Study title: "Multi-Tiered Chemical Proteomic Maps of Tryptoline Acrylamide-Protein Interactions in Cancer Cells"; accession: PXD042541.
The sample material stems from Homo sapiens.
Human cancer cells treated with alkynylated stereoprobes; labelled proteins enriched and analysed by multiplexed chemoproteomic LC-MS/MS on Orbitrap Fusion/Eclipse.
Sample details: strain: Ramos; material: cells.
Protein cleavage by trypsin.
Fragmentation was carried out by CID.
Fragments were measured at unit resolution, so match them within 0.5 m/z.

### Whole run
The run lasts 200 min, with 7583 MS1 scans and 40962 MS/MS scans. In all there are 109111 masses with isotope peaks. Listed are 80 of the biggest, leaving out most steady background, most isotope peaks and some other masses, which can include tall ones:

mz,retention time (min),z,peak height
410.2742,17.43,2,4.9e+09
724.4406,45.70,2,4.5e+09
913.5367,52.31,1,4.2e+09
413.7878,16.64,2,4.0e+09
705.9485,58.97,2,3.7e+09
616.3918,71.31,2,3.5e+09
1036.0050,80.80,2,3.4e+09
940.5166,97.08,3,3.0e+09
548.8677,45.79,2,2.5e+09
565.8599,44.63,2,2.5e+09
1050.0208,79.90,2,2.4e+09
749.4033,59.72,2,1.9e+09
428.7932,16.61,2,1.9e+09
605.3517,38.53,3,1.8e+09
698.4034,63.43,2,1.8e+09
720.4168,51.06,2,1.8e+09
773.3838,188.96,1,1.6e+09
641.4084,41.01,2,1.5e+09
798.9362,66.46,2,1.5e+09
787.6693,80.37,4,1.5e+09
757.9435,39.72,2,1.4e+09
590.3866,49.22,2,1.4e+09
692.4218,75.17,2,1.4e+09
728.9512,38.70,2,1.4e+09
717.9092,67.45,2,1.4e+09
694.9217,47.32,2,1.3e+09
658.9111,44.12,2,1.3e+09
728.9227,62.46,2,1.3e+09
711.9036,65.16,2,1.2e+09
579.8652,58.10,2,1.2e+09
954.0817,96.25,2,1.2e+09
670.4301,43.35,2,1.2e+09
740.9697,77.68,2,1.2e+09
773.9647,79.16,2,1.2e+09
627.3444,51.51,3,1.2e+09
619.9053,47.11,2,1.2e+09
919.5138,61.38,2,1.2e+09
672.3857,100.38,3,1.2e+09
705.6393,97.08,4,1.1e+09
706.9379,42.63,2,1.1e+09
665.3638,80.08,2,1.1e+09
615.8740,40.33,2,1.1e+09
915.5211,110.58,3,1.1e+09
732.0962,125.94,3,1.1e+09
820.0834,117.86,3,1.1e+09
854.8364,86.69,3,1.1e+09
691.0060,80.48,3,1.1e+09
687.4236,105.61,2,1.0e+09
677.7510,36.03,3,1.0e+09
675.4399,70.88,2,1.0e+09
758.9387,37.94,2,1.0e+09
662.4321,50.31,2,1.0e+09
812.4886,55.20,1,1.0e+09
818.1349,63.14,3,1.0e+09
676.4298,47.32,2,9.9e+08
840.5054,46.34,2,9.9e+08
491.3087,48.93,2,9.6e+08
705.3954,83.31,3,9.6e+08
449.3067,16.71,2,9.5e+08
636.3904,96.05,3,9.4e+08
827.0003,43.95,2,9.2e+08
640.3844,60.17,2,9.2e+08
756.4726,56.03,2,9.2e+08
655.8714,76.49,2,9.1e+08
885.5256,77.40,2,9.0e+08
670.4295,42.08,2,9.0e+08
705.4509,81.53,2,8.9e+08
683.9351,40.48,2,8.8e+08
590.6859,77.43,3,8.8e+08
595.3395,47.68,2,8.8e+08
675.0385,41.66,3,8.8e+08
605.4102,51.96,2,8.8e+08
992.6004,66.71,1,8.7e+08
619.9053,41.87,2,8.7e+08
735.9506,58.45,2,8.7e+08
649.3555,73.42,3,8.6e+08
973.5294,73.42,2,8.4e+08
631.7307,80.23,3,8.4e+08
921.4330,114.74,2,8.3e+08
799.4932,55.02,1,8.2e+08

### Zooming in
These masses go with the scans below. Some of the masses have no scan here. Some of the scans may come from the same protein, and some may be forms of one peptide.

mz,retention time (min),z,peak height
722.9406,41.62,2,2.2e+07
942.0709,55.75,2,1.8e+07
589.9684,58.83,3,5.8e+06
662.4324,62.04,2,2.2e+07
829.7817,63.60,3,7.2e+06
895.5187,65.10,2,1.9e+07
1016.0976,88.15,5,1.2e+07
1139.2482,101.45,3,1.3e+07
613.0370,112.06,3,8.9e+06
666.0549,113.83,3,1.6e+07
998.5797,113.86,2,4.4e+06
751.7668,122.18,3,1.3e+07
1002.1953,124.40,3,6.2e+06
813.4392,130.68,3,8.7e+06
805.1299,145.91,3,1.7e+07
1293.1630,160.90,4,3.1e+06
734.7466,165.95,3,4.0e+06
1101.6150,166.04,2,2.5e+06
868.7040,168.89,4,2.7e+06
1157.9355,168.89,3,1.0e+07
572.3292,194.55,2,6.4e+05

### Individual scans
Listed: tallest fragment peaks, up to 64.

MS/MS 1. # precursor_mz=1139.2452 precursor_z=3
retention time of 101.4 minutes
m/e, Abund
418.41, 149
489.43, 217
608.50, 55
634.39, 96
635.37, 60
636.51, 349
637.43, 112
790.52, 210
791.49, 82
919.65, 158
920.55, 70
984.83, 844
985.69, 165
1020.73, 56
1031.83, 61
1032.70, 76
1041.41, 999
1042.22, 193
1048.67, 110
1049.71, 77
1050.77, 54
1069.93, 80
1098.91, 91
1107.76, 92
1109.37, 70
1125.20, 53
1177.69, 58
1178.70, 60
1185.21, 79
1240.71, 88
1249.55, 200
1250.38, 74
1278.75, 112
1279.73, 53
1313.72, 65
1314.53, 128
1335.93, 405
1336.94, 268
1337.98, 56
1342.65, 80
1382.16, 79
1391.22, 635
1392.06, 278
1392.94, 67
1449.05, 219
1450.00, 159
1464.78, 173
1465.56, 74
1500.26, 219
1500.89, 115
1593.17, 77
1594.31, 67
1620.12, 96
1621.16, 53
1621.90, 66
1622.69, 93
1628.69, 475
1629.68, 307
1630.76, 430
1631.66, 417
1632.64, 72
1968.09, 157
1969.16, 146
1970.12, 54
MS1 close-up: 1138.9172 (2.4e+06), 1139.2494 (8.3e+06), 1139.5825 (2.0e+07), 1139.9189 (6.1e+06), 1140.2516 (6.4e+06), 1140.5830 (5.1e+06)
Peak labels: [(634.39, "y7"), (790.52, "y9 +GV"), (1048.67, "y11 +EE"), (1177.69, "y12 +E"), (1278.75, "y13 +T"), (1968.09, "y16 +PC(cam)K(tmtpro)"), (984.83, "y16++"), (1041.41, "y17++ +I"), (1098.91, "y18++ +D"), (418.41, "b1 +(tmtpro)-L"), (489.43, "b2 +A"), (636.51, "b3 +F"), (919.65, "b6 +PGE"), (1020.73, "b7 +T"), (1335.93, "b10 +LSD"), (1449.05, "b11 +I"), (1069.93, "b14++ +PC(cam)K(tmtpro)"), (1593.17, "b25++"), (608.50, "a3"), (1249.55, "b17++ or y21++"), (637.43, "b3 13C"), (791.49, "y9 13C"), (920.55, "b6 13C"), (1049.71, "y11 13C"), (1279.73, "y13 13C"), (1336.94, "b10 13C"), (1450.00, "b11 13C"), (1969.16, "y16 13C")]
Sequence: (tmtpro)-LAFPGETLSDIPC(cam)K(tmtpro)TEEEGVGC(cam)GGAGR
Est. probability: 99%

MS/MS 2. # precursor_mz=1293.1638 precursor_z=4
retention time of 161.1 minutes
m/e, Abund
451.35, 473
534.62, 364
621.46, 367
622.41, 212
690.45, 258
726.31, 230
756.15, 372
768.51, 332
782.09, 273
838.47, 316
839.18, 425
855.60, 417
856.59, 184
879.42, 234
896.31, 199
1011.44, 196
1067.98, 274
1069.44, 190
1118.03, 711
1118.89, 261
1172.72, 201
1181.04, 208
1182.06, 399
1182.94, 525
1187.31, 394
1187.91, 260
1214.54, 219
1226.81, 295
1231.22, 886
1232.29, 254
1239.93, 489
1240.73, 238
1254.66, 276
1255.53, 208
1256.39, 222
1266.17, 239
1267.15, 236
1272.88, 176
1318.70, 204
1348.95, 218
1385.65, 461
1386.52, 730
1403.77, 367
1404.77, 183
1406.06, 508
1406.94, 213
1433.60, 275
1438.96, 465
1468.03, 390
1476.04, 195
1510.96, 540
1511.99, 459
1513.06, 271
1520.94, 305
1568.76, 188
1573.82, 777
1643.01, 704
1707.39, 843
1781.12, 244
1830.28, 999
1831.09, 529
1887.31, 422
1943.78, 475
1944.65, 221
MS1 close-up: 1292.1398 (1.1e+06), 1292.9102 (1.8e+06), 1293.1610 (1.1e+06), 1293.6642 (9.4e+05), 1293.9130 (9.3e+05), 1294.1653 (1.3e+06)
Peak labels: [(451.35, "y1 +K(tmtpro)"), (621.46, "y3 +GI"), (768.51, "y4 +F"), (855.60, "y5 +S"), (1226.81, "y8 +DQQ"), (1510.96, "y11 +NLG"), (756.15, "y11++"), (879.42, "y13++ +FV"), (1468.03, "y23++"), (534.62, "b5++"), (782.09, "b10++"), (896.31, "b12++ +LD"), (1118.03, "b16++"), (1182.06, "b17++ +E"), (1406.06, "b21++"), (1520.94, "b23++ +DD"), (838.47, "b11++ or y5-NH3"), (1067.98, "b15++ or b5"), (856.59, "y5 13C"), (1511.99, "y11 13C")]
Sequence: (tmtpro)-TASAK(tmtpro)PDVALLDTQDVENMSDDDGWQFVNLGDQQSFGIK(tmtpro) with an M+2 precursor
Est. probability: 70%
Competing matches: (tmtpro)-TASAK(tmtpro)PDVALLDTQDVEN(deam)MSDDDGWQFVNLGDQQSFGIK(tmtpro) with an M+1 precursor (10%); none of these (20%)
Either deamidation, or the instrument picked a heavier isotope.

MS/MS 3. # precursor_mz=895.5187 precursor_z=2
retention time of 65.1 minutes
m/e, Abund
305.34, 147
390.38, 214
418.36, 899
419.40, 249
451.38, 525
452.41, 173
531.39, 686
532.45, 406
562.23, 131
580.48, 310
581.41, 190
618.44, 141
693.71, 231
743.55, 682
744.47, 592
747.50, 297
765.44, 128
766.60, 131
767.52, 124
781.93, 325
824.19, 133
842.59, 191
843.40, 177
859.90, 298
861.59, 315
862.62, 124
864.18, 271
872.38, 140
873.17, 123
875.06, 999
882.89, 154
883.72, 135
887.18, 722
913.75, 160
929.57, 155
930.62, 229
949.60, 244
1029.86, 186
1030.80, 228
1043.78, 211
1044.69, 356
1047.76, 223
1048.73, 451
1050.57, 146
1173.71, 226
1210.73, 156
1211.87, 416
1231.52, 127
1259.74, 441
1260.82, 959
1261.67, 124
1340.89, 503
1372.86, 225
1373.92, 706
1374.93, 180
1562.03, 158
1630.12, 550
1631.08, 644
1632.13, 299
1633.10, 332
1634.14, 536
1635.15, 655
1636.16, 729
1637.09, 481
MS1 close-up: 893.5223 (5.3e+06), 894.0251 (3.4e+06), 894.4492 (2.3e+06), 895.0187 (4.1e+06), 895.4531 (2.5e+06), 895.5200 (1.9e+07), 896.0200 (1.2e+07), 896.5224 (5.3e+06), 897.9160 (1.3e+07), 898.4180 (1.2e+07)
Peak labels: [(451.38, "y1 +K(tmtpro)"), (580.48, "y2 +E"), (743.55, "y3 +Y"), (842.59, "y4 +V"), (929.57, "y5 +S"), (1043.78, "y6 +N"), (1259.74, "y8 +SE"), (1372.86, "y9 +I"), (418.36, "b1 +(tmtpro)-L"), (531.39, "b2 +I"), (618.44, "b3 +S"), (747.50, "b4 +E"), (861.59, "b5 +N"), (1047.76, "b7 +SV"), (1210.73, "b8 +Y"), (930.62, "b6-H2O"), (390.38, "a1"), (419.40, "b1 13C"), (452.41, "y1 13C"), (862.62, "b5 13C")]
Sequence: (tmtpro)-LISENSVYEK(tmtpro)
Est. probability: 99%

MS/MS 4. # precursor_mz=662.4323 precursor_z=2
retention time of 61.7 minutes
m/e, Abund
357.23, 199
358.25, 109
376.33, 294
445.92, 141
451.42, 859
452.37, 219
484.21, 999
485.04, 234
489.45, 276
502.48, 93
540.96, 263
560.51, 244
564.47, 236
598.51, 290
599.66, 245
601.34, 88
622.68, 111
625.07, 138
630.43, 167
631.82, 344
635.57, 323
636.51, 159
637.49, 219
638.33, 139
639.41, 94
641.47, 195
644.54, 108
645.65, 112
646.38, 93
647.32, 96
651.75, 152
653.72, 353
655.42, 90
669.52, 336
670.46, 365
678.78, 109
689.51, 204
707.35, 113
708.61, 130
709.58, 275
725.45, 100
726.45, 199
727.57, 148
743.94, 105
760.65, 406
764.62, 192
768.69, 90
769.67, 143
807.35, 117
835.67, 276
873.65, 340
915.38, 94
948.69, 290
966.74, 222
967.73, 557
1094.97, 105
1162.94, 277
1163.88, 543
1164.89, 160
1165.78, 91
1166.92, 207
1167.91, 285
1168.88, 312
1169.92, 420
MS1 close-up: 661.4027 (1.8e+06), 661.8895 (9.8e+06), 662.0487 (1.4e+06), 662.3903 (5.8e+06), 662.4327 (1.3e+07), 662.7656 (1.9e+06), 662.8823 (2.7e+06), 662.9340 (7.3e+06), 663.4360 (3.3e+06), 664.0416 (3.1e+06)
Peak labels: [(451.42, "y1 +K(tmtpro)"), (564.47, "y2 +L"), (635.57, "y3 +A"), (764.62, "y4 +E"), (835.67, "y5 +A"), (948.69, "y6 +L"), (376.33, "b1 +(tmtpro)-A"), (489.45, "b2 +L"), (560.51, "b3 +A"), (689.51, "b4 +E"), (760.65, "b5 +A"), (873.65, "b6 +L"), (653.72, "p-H2O++"), (452.37, "y1 13C"), (636.51, "y3 13C")]
Sequence: (tmtpro)-ALAEALK(tmtpro)
Est. probability: 90%
Competing matches: (tmtpro)-AIAEAIK(tmtpro) (5%)
Mass alone cannot separate the I and L versions.

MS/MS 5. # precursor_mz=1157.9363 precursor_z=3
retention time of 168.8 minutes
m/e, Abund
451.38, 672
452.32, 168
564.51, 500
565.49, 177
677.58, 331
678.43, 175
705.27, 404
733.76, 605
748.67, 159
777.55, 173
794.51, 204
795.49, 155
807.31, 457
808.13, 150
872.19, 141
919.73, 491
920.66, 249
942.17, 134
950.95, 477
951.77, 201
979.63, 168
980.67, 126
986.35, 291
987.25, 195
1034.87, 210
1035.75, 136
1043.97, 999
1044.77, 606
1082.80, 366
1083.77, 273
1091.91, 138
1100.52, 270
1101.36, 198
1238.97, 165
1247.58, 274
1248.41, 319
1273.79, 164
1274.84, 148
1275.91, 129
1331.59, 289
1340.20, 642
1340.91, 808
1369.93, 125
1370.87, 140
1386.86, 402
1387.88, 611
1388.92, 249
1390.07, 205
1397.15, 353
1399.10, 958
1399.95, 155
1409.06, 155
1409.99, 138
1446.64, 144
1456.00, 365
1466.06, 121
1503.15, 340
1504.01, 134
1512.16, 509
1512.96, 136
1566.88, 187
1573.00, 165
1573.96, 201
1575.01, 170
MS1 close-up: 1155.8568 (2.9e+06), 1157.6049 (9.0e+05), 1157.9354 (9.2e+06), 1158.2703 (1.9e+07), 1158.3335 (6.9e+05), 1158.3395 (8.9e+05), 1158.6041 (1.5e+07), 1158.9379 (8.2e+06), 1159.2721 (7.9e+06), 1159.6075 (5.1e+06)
Peak labels: [(451.38, "y1 +K(tmtpro)"), (564.51, "y2 +I"), (677.58, "y3 +L"), (748.67, "y4 +A"), (919.73, "y6 +GN"), (1082.80, "y7 +Y"), (1409.06, "y11"), (705.27, "y11++"), (1466.06, "y12 +G"), (733.76, "y12++"), (807.31, "y13++ +F"), (950.95, "y16++ +GTE"), (986.35, "y17++ +A"), (1043.97, "y18++ +D"), (1247.58, "y21++ +YMI"), (794.51, "b7"), (979.63, "b9 +GQ"), (1273.79, "b11 +YM"), (1386.86, "b12 +I"), (1573.00, "b14 +DA"), (777.55, "b7-NH3"), (1100.52, "y19++ or b21-H2O++"), (452.32, "y1 13C"), (565.49, "y2 13C"), (678.43, "y3 13C"), (920.66, "y6 13C"), (980.67, "b9 13C"), (1083.77, "y7 13C"), (1274.84, "b11 13C"), (1409.99, "y11 13C"), (1573.96, "b14 13C")]
Sequence: INNPELLGQYMIDAGTEFGPGTAYGNALIK(tmtpro)
Est. probability: 99%

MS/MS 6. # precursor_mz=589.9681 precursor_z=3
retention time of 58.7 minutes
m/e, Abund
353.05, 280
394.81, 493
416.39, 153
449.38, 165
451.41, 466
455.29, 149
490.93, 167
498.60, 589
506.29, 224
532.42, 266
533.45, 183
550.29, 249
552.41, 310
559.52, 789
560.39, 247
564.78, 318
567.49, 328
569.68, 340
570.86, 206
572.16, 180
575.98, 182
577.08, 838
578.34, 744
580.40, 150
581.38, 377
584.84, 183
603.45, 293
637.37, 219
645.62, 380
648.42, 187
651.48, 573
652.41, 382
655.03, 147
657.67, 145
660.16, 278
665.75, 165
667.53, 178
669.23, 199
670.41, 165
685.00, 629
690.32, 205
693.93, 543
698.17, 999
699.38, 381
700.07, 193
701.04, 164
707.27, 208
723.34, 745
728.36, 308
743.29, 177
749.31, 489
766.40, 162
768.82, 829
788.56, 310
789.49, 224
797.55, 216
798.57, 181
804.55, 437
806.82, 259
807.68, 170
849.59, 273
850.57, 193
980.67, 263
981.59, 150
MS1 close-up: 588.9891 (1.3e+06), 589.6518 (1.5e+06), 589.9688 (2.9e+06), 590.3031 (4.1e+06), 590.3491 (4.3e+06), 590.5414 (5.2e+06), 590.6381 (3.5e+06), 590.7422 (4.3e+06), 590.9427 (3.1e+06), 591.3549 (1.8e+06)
Peak labels: [(580.40, "y4"), (394.81, "y6++ +HA"), (849.59, "b4"), (980.67, "b5 +M"), (490.93, "b5++"), (559.52, "b6++ +H"), (797.55, "b10++"), (651.48, "b8++ or y5"), (788.56, "y6 or b10-H2O++"), (850.57, "b4 13C"), (981.59, "b5 13C")]
Sequence: (tmtpro)-WEQTMHAIYER
Est. probability: 90%

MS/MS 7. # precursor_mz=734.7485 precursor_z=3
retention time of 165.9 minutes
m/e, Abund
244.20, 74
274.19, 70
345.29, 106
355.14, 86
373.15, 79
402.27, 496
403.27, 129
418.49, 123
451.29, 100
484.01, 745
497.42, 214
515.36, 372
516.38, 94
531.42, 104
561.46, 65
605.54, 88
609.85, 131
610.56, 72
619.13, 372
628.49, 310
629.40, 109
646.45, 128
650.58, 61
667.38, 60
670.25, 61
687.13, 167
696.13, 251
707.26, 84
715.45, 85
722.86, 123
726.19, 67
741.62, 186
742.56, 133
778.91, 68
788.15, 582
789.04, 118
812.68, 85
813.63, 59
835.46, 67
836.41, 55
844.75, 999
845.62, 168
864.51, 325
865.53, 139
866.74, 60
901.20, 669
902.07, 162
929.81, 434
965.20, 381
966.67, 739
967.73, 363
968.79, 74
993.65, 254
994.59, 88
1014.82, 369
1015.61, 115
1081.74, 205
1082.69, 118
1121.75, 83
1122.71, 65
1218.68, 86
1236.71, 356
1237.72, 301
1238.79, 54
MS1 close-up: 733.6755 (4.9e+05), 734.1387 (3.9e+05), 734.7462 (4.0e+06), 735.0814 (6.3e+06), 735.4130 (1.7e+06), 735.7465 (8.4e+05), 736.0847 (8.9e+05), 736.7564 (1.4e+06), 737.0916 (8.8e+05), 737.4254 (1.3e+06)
Peak labels: [(274.19, "y2 +VR"), (345.29, "y3 +A"), (402.27, "y4 +G"), (515.36, "y5 +L"), (628.49, "y6 +L"), (741.62, "y7 +L"), (812.68, "y8 +A"), (966.67, "y10 +PG"), (484.01, "y10++"), (1081.74, "y11 +D"), (605.54, "y12++ +Q"), (670.25, "y13++ +E"), (418.49, "b1 +(tmtpro)-L"), (531.42, "b2 +L"), (646.45, "b3 +D"), (864.51, "b5 +SM"), (993.65, "b6 +E"), (1121.75, "b7 +Q"), (561.46, "b7++"), (1236.71, "b8 +D"), (667.38, "b9++ +P"), (696.13, "b10++ +G"), (788.15, "b12++ +AL"), (844.75, "b13++ +L"), (901.20, "b14++ +L"), (929.81, "b15++ +G"), (965.20, "b16++ +A"), (1014.82, "b17++ +V"), (610.56, "y6-H2O"), (715.45, "b4-H2O"), (1218.68, "b8-H2O"), (687.13, "b10-H2O++"), (835.46, "b13-H2O++"), (497.42, "y5-H2O or b6++"), (403.27, "y4 13C"), (516.38, "y5 13C"), (629.40, "y6 13C"), (865.53, "b5 13C"), (967.73, "y10 13C"), (994.59, "b6 13C"), (1082.69, "y11 13C"), (1122.71, "b7 13C"), (1237.72, "b8 13C")]
Sequence: (tmtpro)-LLDSMEQDPGALLLGAVR
Est. probability: 99%

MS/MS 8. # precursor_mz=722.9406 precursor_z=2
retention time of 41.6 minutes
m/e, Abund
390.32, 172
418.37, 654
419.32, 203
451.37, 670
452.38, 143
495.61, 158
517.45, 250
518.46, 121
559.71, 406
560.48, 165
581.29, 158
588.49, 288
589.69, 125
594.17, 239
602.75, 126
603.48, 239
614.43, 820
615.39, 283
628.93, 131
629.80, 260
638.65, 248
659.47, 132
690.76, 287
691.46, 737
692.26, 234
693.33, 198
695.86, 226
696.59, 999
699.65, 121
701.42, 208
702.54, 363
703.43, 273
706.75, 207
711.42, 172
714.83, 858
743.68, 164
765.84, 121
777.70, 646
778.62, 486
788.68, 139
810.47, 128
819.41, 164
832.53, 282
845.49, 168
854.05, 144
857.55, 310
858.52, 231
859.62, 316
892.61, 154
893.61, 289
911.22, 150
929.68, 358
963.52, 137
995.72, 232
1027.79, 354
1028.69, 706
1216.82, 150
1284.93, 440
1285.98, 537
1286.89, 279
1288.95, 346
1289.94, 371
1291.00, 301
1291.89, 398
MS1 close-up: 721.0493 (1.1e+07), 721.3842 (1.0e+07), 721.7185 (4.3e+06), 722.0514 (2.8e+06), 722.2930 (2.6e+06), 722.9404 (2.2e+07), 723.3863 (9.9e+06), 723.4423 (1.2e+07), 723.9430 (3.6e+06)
Peak labels: [(451.37, "y1 +K(tmtpro)"), (614.43, "y2 +Y"), (857.55, "y4 +NE"), (1027.79, "y6 +VA"), (418.37, "b1 +(tmtpro)-I"), (517.45, "b2 +V"), (588.49, "b3 +A"), (702.54, "b4 +N"), (390.32, "a1"), (714.83, "p-NH3++"), (419.32, "b1 13C"), (452.38, "y1 13C"), (589.69, "b3 13C"), (615.39, "y2 13C")]
Sequence: (tmtpro)-IVANEYK(tmtpro)
Est. probability: 99%

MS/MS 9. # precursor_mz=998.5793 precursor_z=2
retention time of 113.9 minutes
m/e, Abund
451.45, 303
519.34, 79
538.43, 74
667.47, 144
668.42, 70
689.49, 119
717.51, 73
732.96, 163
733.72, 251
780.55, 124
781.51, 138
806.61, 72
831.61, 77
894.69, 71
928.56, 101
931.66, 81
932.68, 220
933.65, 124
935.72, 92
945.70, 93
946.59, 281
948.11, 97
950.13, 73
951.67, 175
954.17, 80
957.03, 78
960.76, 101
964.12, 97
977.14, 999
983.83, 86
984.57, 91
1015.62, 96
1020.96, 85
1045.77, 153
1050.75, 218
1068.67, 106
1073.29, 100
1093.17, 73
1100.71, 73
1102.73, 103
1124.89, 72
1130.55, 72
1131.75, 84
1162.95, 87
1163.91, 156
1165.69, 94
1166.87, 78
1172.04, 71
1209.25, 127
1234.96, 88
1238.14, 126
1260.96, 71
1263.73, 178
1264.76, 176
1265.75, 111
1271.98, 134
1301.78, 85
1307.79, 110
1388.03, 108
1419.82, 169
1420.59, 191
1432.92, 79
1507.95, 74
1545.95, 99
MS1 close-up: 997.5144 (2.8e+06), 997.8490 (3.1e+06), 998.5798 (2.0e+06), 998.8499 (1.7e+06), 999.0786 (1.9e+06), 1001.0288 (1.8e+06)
Peak labels: [(451.45, "y1 +K(tmtpro)"), (894.69, "y5"), (951.67, "y6 +G"), (1050.75, "y7 +V"), (1165.69, "y8 +D"), (1307.79, "y10 +AA"), (1507.95, "y12 +AE"), (689.49, "b4"), (831.61, "b6 +AA"), (946.59, "b7 +D"), (1045.77, "b8 +V"), (1102.73, "b9 +G"), (1301.78, "b11 +AQ"), (1432.92, "b12 +M"), (1545.95, "b13 +I"), (806.61, "y4-NH3"), (1419.82, "y11-NH3"), (928.56, "b7-H2O"), (1166.87, "y8 13C")]
Sequence: (tmtpro)-ALAEAADVGAQMIK(tmtpro)
Est. probability: 99%

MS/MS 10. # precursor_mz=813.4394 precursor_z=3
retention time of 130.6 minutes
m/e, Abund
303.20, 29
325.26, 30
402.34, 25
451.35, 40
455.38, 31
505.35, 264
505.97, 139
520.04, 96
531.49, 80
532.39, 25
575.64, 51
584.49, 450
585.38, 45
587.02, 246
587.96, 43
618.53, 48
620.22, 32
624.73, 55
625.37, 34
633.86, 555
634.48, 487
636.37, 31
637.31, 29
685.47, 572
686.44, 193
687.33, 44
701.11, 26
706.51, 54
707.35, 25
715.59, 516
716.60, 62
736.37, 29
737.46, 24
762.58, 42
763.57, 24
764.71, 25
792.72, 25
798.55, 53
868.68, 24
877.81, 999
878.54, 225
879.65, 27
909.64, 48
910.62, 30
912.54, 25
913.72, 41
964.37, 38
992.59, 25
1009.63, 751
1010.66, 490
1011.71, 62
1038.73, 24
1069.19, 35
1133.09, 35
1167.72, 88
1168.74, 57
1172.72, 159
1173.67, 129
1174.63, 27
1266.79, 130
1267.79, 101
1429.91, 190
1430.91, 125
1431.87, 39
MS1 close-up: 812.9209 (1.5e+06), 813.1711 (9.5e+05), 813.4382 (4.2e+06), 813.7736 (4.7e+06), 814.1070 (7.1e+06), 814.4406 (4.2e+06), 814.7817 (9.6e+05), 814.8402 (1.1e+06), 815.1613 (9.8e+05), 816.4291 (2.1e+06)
Peak labels: [(303.20, "y2 +QR"), (402.34, "y3 +V"), (685.47, "y6 +PAD"), (798.55, "y7 +L"), (912.54, "y8 +N"), (1009.63, "y9 +P"), (505.35, "y9++"), (1172.72, "y10 +Y"), (587.02, "y10++"), (636.37, "y11++ +V"), (701.11, "y12++ +E"), (531.49, "b2 +(tmtpro)-LL"), (618.53, "b3 +S"), (762.58, "b5 +SG"), (909.64, "b6 +F"), (1038.73, "b7 +E"), (520.04, "b7++"), (1167.72, "b8 +E"), (584.49, "b8++"), (1266.79, "b9 +V"), (633.86, "b9++"), (1429.91, "b10 +Y"), (715.59, "b10++"), (877.81, "b13++ +PNL"), (992.59, "y9-NH3"), (706.51, "b10-H2O++"), (868.68, "b13-H2O++"), (532.39, "b2 13C"), (686.44, "y6 13C"), (763.57, "b5 13C"), (910.62, "b6 13C"), (1010.66, "y9 13C"), (1168.74, "b8 13C"), (1173.67, "y10 13C"), (1267.79, "b9 13C"), (1430.91, "b10 13C")]
Sequence: (tmtpro)-LLSSGFEEVYPNLPADVQR
Est. probability: 99%

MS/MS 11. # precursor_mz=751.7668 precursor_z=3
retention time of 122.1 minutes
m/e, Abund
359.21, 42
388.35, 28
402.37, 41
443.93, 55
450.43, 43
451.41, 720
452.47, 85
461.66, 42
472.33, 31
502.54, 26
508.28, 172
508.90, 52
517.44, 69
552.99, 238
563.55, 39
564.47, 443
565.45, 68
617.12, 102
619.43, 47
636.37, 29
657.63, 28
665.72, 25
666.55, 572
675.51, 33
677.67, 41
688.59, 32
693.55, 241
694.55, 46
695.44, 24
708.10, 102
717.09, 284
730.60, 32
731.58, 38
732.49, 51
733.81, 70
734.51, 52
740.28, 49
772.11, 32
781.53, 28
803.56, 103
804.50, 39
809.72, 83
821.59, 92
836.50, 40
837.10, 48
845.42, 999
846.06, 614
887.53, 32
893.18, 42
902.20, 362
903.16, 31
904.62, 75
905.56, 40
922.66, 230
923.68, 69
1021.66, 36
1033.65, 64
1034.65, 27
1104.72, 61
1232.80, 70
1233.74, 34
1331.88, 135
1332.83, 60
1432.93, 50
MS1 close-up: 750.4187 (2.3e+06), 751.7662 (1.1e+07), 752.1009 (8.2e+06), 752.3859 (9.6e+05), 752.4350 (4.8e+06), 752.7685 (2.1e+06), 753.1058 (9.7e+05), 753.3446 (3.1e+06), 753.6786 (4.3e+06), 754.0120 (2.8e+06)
Peak labels: [(451.41, "y1 +K(tmtpro)"), (564.47, "y2 +L"), (693.55, "y3 +E"), (821.59, "y4 +Q"), (922.66, "y5 +T"), (1021.66, "y6 +V"), (619.43, "b3 +(tmtpro)-AGW"), (732.49, "b4 +L"), (803.56, "b5 +A"), (1033.65, "b7 +TE"), (517.44, "b7++"), (1104.72, "b8 +A"), (552.99, "b8++"), (1232.80, "b9 +Q"), (617.12, "b9++"), (666.55, "b10++ +V"), (1432.93, "b11 +T"), (845.42, "b13++ +QE"), (902.20, "b14++ +L"), (508.28, "b7-H2O++"), (708.10, "b11-H2O++"), (836.50, "b13-H2O++"), (717.09, "b11++ or y10-H2O++"), (1331.88, "b10 or y9-H2O"), (452.47, "y1 13C"), (565.45, "y2 13C"), (694.55, "y3 13C"), (804.50, "b5 13C"), (923.68, "y5 13C"), (1034.65, "b7 13C"), (1233.74, "b9 13C")]
Sequence: (tmtpro)-AGWLATEAQVTQELK(tmtpro)
Est. probability: 99%

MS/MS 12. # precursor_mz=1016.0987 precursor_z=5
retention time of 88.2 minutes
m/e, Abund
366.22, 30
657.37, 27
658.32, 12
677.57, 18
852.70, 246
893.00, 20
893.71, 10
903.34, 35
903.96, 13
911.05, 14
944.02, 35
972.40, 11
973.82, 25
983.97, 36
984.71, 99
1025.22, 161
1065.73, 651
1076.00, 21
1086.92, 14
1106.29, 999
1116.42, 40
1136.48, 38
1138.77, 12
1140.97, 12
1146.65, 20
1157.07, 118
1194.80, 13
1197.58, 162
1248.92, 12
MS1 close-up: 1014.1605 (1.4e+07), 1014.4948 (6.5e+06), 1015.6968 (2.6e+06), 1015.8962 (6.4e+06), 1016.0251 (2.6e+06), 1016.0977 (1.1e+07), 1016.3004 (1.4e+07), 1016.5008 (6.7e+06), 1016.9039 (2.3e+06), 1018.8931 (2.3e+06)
Peak labels: -
Sequence: unidentified

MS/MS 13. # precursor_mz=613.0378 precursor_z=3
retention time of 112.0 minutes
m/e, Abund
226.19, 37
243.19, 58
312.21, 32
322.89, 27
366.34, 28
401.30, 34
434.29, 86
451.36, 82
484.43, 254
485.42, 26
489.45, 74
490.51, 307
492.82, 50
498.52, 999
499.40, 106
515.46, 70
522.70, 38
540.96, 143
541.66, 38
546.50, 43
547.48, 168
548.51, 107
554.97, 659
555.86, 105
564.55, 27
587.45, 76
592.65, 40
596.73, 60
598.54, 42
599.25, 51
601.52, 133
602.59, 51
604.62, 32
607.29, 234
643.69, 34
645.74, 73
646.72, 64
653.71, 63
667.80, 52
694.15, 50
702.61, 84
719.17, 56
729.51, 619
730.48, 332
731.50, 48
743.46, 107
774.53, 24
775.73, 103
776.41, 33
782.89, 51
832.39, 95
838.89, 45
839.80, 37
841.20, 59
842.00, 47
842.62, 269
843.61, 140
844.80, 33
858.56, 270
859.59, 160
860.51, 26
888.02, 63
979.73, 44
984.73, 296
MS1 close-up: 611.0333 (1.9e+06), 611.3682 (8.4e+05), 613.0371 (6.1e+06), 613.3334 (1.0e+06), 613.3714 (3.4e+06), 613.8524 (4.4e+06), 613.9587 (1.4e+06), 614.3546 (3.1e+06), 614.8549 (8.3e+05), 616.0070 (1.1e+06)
Peak labels: [(401.30, "y3 +IIR"), (515.46, "y4 +N"), (729.51, "y6 +IT"), (842.62, "y7 +L"), (979.73, "y8 +H"), (490.51, "y8++"), (702.61, "y12++"), (434.29, "b1 +(tmtpro)-E"), (547.48, "b2 +I"), (743.46, "b4 +PV"), (858.56, "b5 +D"), (498.52, "b6++ +H"), (554.97, "b7++ +L"), (775.73, "b11++"), (832.39, "b12++ +I"), (607.29, "p-H2O+++"), (730.48, "y6 13C"), (843.61, "y7 13C"), (859.59, "b5 13C")]
Sequence: (tmtpro)-EIPVDHLITNIIR
Est. probability: 99%

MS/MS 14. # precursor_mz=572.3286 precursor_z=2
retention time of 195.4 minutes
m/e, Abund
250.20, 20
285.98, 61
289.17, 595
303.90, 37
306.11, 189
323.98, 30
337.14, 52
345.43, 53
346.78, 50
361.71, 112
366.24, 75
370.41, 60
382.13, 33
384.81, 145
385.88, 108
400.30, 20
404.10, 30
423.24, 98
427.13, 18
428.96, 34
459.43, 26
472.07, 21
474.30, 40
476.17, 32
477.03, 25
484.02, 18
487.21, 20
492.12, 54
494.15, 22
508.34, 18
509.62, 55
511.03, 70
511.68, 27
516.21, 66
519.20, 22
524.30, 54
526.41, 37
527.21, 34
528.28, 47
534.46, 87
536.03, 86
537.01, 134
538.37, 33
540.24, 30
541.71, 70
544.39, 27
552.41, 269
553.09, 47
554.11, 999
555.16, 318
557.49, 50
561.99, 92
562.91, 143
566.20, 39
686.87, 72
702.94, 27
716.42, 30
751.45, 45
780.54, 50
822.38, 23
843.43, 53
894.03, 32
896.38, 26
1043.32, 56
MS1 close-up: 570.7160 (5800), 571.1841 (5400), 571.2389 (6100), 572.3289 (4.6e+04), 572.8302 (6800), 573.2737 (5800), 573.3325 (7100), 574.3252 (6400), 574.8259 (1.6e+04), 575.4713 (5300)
Peak labels: -
Sequence: no peptide assigned

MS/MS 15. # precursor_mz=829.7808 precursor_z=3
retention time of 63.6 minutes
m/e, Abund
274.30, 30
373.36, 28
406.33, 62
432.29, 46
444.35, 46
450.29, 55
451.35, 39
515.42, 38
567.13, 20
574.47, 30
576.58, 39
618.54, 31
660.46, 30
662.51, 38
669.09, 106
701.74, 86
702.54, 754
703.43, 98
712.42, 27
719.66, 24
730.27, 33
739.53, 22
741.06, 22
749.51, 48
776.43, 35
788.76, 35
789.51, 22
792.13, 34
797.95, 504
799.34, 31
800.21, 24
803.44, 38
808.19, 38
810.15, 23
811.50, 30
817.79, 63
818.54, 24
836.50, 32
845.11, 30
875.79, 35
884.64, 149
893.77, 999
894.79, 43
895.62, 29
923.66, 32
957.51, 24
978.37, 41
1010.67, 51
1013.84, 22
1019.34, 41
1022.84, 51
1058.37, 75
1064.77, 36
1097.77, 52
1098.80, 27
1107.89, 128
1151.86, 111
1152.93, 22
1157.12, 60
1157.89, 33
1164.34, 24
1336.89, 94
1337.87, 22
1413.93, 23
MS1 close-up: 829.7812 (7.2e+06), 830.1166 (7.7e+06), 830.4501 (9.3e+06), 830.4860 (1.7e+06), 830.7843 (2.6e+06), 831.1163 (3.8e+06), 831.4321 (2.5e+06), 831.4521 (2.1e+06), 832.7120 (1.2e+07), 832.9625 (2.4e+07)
Peak labels: [(274.30, "y2 +VR"), (373.36, "y3 +V"), (444.35, "y4 +A"), (515.42, "y5 +A"), (662.51, "y6 +F"), (749.51, "y7 +S"), (923.66, "y9 +SS"), (1010.67, "y10 +S"), (1097.77, "y11 +S"), (1336.89, "y14 +PAA"), (669.09, "y14++"), (712.42, "y15++ +S"), (845.11, "y18++ +PPA"), (893.77, "y19++ +P"), (957.51, "y20++ +Q"), (406.33, "b1 +(tmtpro)-T"), (574.47, "b3 +PA"), (702.54, "b4 +Q"), (1064.77, "b8"), (1151.86, "b9 +S"), (1022.84, "b19++"), (1058.37, "b20++ +A"), (1107.89, "b21++ +V"), (818.54, "y8-H2O"), (884.64, "y19-H2O++"), (703.43, "b4 13C"), (1152.93, "b9 13C"), (1337.87, "y14 13C")]
Sequence: (tmtpro)-TPAQPPPASPAASSSSSFAAVVR
Est. probability: 99%

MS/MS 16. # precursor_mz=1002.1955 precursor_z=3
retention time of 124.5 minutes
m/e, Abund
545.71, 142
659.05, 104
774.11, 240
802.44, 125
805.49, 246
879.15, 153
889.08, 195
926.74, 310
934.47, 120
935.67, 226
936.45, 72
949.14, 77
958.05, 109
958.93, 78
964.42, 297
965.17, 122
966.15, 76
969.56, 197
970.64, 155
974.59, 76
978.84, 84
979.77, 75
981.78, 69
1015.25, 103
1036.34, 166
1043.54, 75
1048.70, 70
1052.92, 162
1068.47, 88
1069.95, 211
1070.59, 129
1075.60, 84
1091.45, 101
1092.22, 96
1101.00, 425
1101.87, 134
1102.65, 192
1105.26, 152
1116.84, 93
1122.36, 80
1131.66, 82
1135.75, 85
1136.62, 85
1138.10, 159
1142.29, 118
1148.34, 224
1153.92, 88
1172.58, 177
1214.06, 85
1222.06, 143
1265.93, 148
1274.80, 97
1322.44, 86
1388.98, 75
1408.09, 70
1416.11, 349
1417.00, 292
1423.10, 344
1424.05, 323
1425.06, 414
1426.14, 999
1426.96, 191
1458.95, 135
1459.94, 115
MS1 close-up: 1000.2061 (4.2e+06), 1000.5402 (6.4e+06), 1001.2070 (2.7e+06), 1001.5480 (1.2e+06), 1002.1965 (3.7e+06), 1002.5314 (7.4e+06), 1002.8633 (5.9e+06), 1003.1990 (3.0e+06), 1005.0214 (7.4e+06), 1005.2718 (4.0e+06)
Peak labels: [(802.44, "y8"), (1048.70, "y10 +FV"), (1135.75, "y11 +S"), (1458.95, "y14 +PLL"), (958.05, "y18++"), (1036.34, "y19++ +R"), (1101.00, "y20++ +E"), (1322.44, "y25++"), (805.49, "b6"), (934.47, "b7 +E"), (659.05, "b10++ +RPE"), (774.11, "b12++ +TE"), (879.15, "b14++ +PL"), (935.67, "b15++ +L"), (1052.92, "b17++ +SF"), (1138.10, "b19++ +VA"), (1416.11, "b25++"), (949.14, "y18-H2O++"), (926.74, "b15-H2O++"), (1043.54, "b17-H2O++"), (1265.93, "y24++ or b22-NH3++"), (1459.94, "y14 13C")]
Sequence: (tmtpro)-GLSGGEERPETEPLLSFVASVSPADR
Est. probability: 99%

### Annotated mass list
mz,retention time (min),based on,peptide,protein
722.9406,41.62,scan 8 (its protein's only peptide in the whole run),(tmtpro)-IVANEYK(tmtpro),BRD9 (rests on one peptide)
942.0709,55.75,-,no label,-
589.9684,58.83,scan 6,(tmtpro)-WEQTMHAIYER,MCAT
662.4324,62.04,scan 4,(tmtpro)-ALAEALK(tmtpro),NLRC3 (or a close relative)
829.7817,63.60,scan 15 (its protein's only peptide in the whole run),(tmtpro)-TPAQPPPASPAASSSSSFAAVVR,BEND4 (rests on one peptide)
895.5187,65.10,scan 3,(tmtpro)-LISENSVYEK(tmtpro),CHAF1A
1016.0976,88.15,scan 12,no label,-
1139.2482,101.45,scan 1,(tmtpro)-LAFPGETLSDIPC(cam)K(tmtpro)TEEEGVGC(cam)GGAGR,CHAF1A
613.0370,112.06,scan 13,(tmtpro)-EIPVDHLITNIIR,NLRC3
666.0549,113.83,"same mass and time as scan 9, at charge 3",(tmtpro)-ALAEAADVGAQMIK(tmtpro),TUT1
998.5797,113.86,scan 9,(tmtpro)-ALAEAADVGAQMIK(tmtpro),TUT1
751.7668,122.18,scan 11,(tmtpro)-AGWLATEAQVTQELK(tmtpro),TUT1
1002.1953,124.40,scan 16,(tmtpro)-GLSGGEERPETEPLLSFVASVSPADR,TUT1
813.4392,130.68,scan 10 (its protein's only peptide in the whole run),(tmtpro)-LLSSGFEEVYPNLPADVQR,RANBP6 (rests on one peptide)
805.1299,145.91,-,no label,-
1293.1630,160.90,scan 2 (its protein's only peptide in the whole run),(tmtpro)-TASAK(tmtpro)PDVALLDTQDVENMSDDDGWQFVNLGDQQSFGIK(tmtpro) with an M+2 precursor (uncertain),"RANBP6, if the peptide is right (rests on one peptide)"
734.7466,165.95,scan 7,(tmtpro)-LLDSMEQDPGALLLGAVR,MON1B
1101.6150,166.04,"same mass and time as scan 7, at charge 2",(tmtpro)-LLDSMEQDPGALLLGAVR,MON1B
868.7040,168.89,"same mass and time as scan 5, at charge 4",INNPELLGQYMIDAGTEFGPGTAYGNALIK(tmtpro),SH3GLB1
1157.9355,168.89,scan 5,INNPELLGQYMIDAGTEFGPGTAYGNALIK(tmtpro),SH3GLB1
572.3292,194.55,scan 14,no label,-

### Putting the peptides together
- Scans 1 and 3: 2 peptides of Chromatin assembly factor 1 subunit A (CHAF1A, Q13111). These scans cover residues 169-195 and 801-810 of its 956 residues.
- Scans 4 and 13: 2 peptides of NLR family CARD domain-containing protein 3 (NLRC3, Q7RTR2). These scans cover residues 242-254 and 797-803 of its 1065 residues. 1 of the peptides could also come from a close relative.
- Scans 9, 11 and 16: 3 peptides of Speckle targeted PIP5K1A-regulated poly(A) polymerase (TUT1, Q9H6E5). These scans cover residues 152-165 and 801-841 of its 874 residues.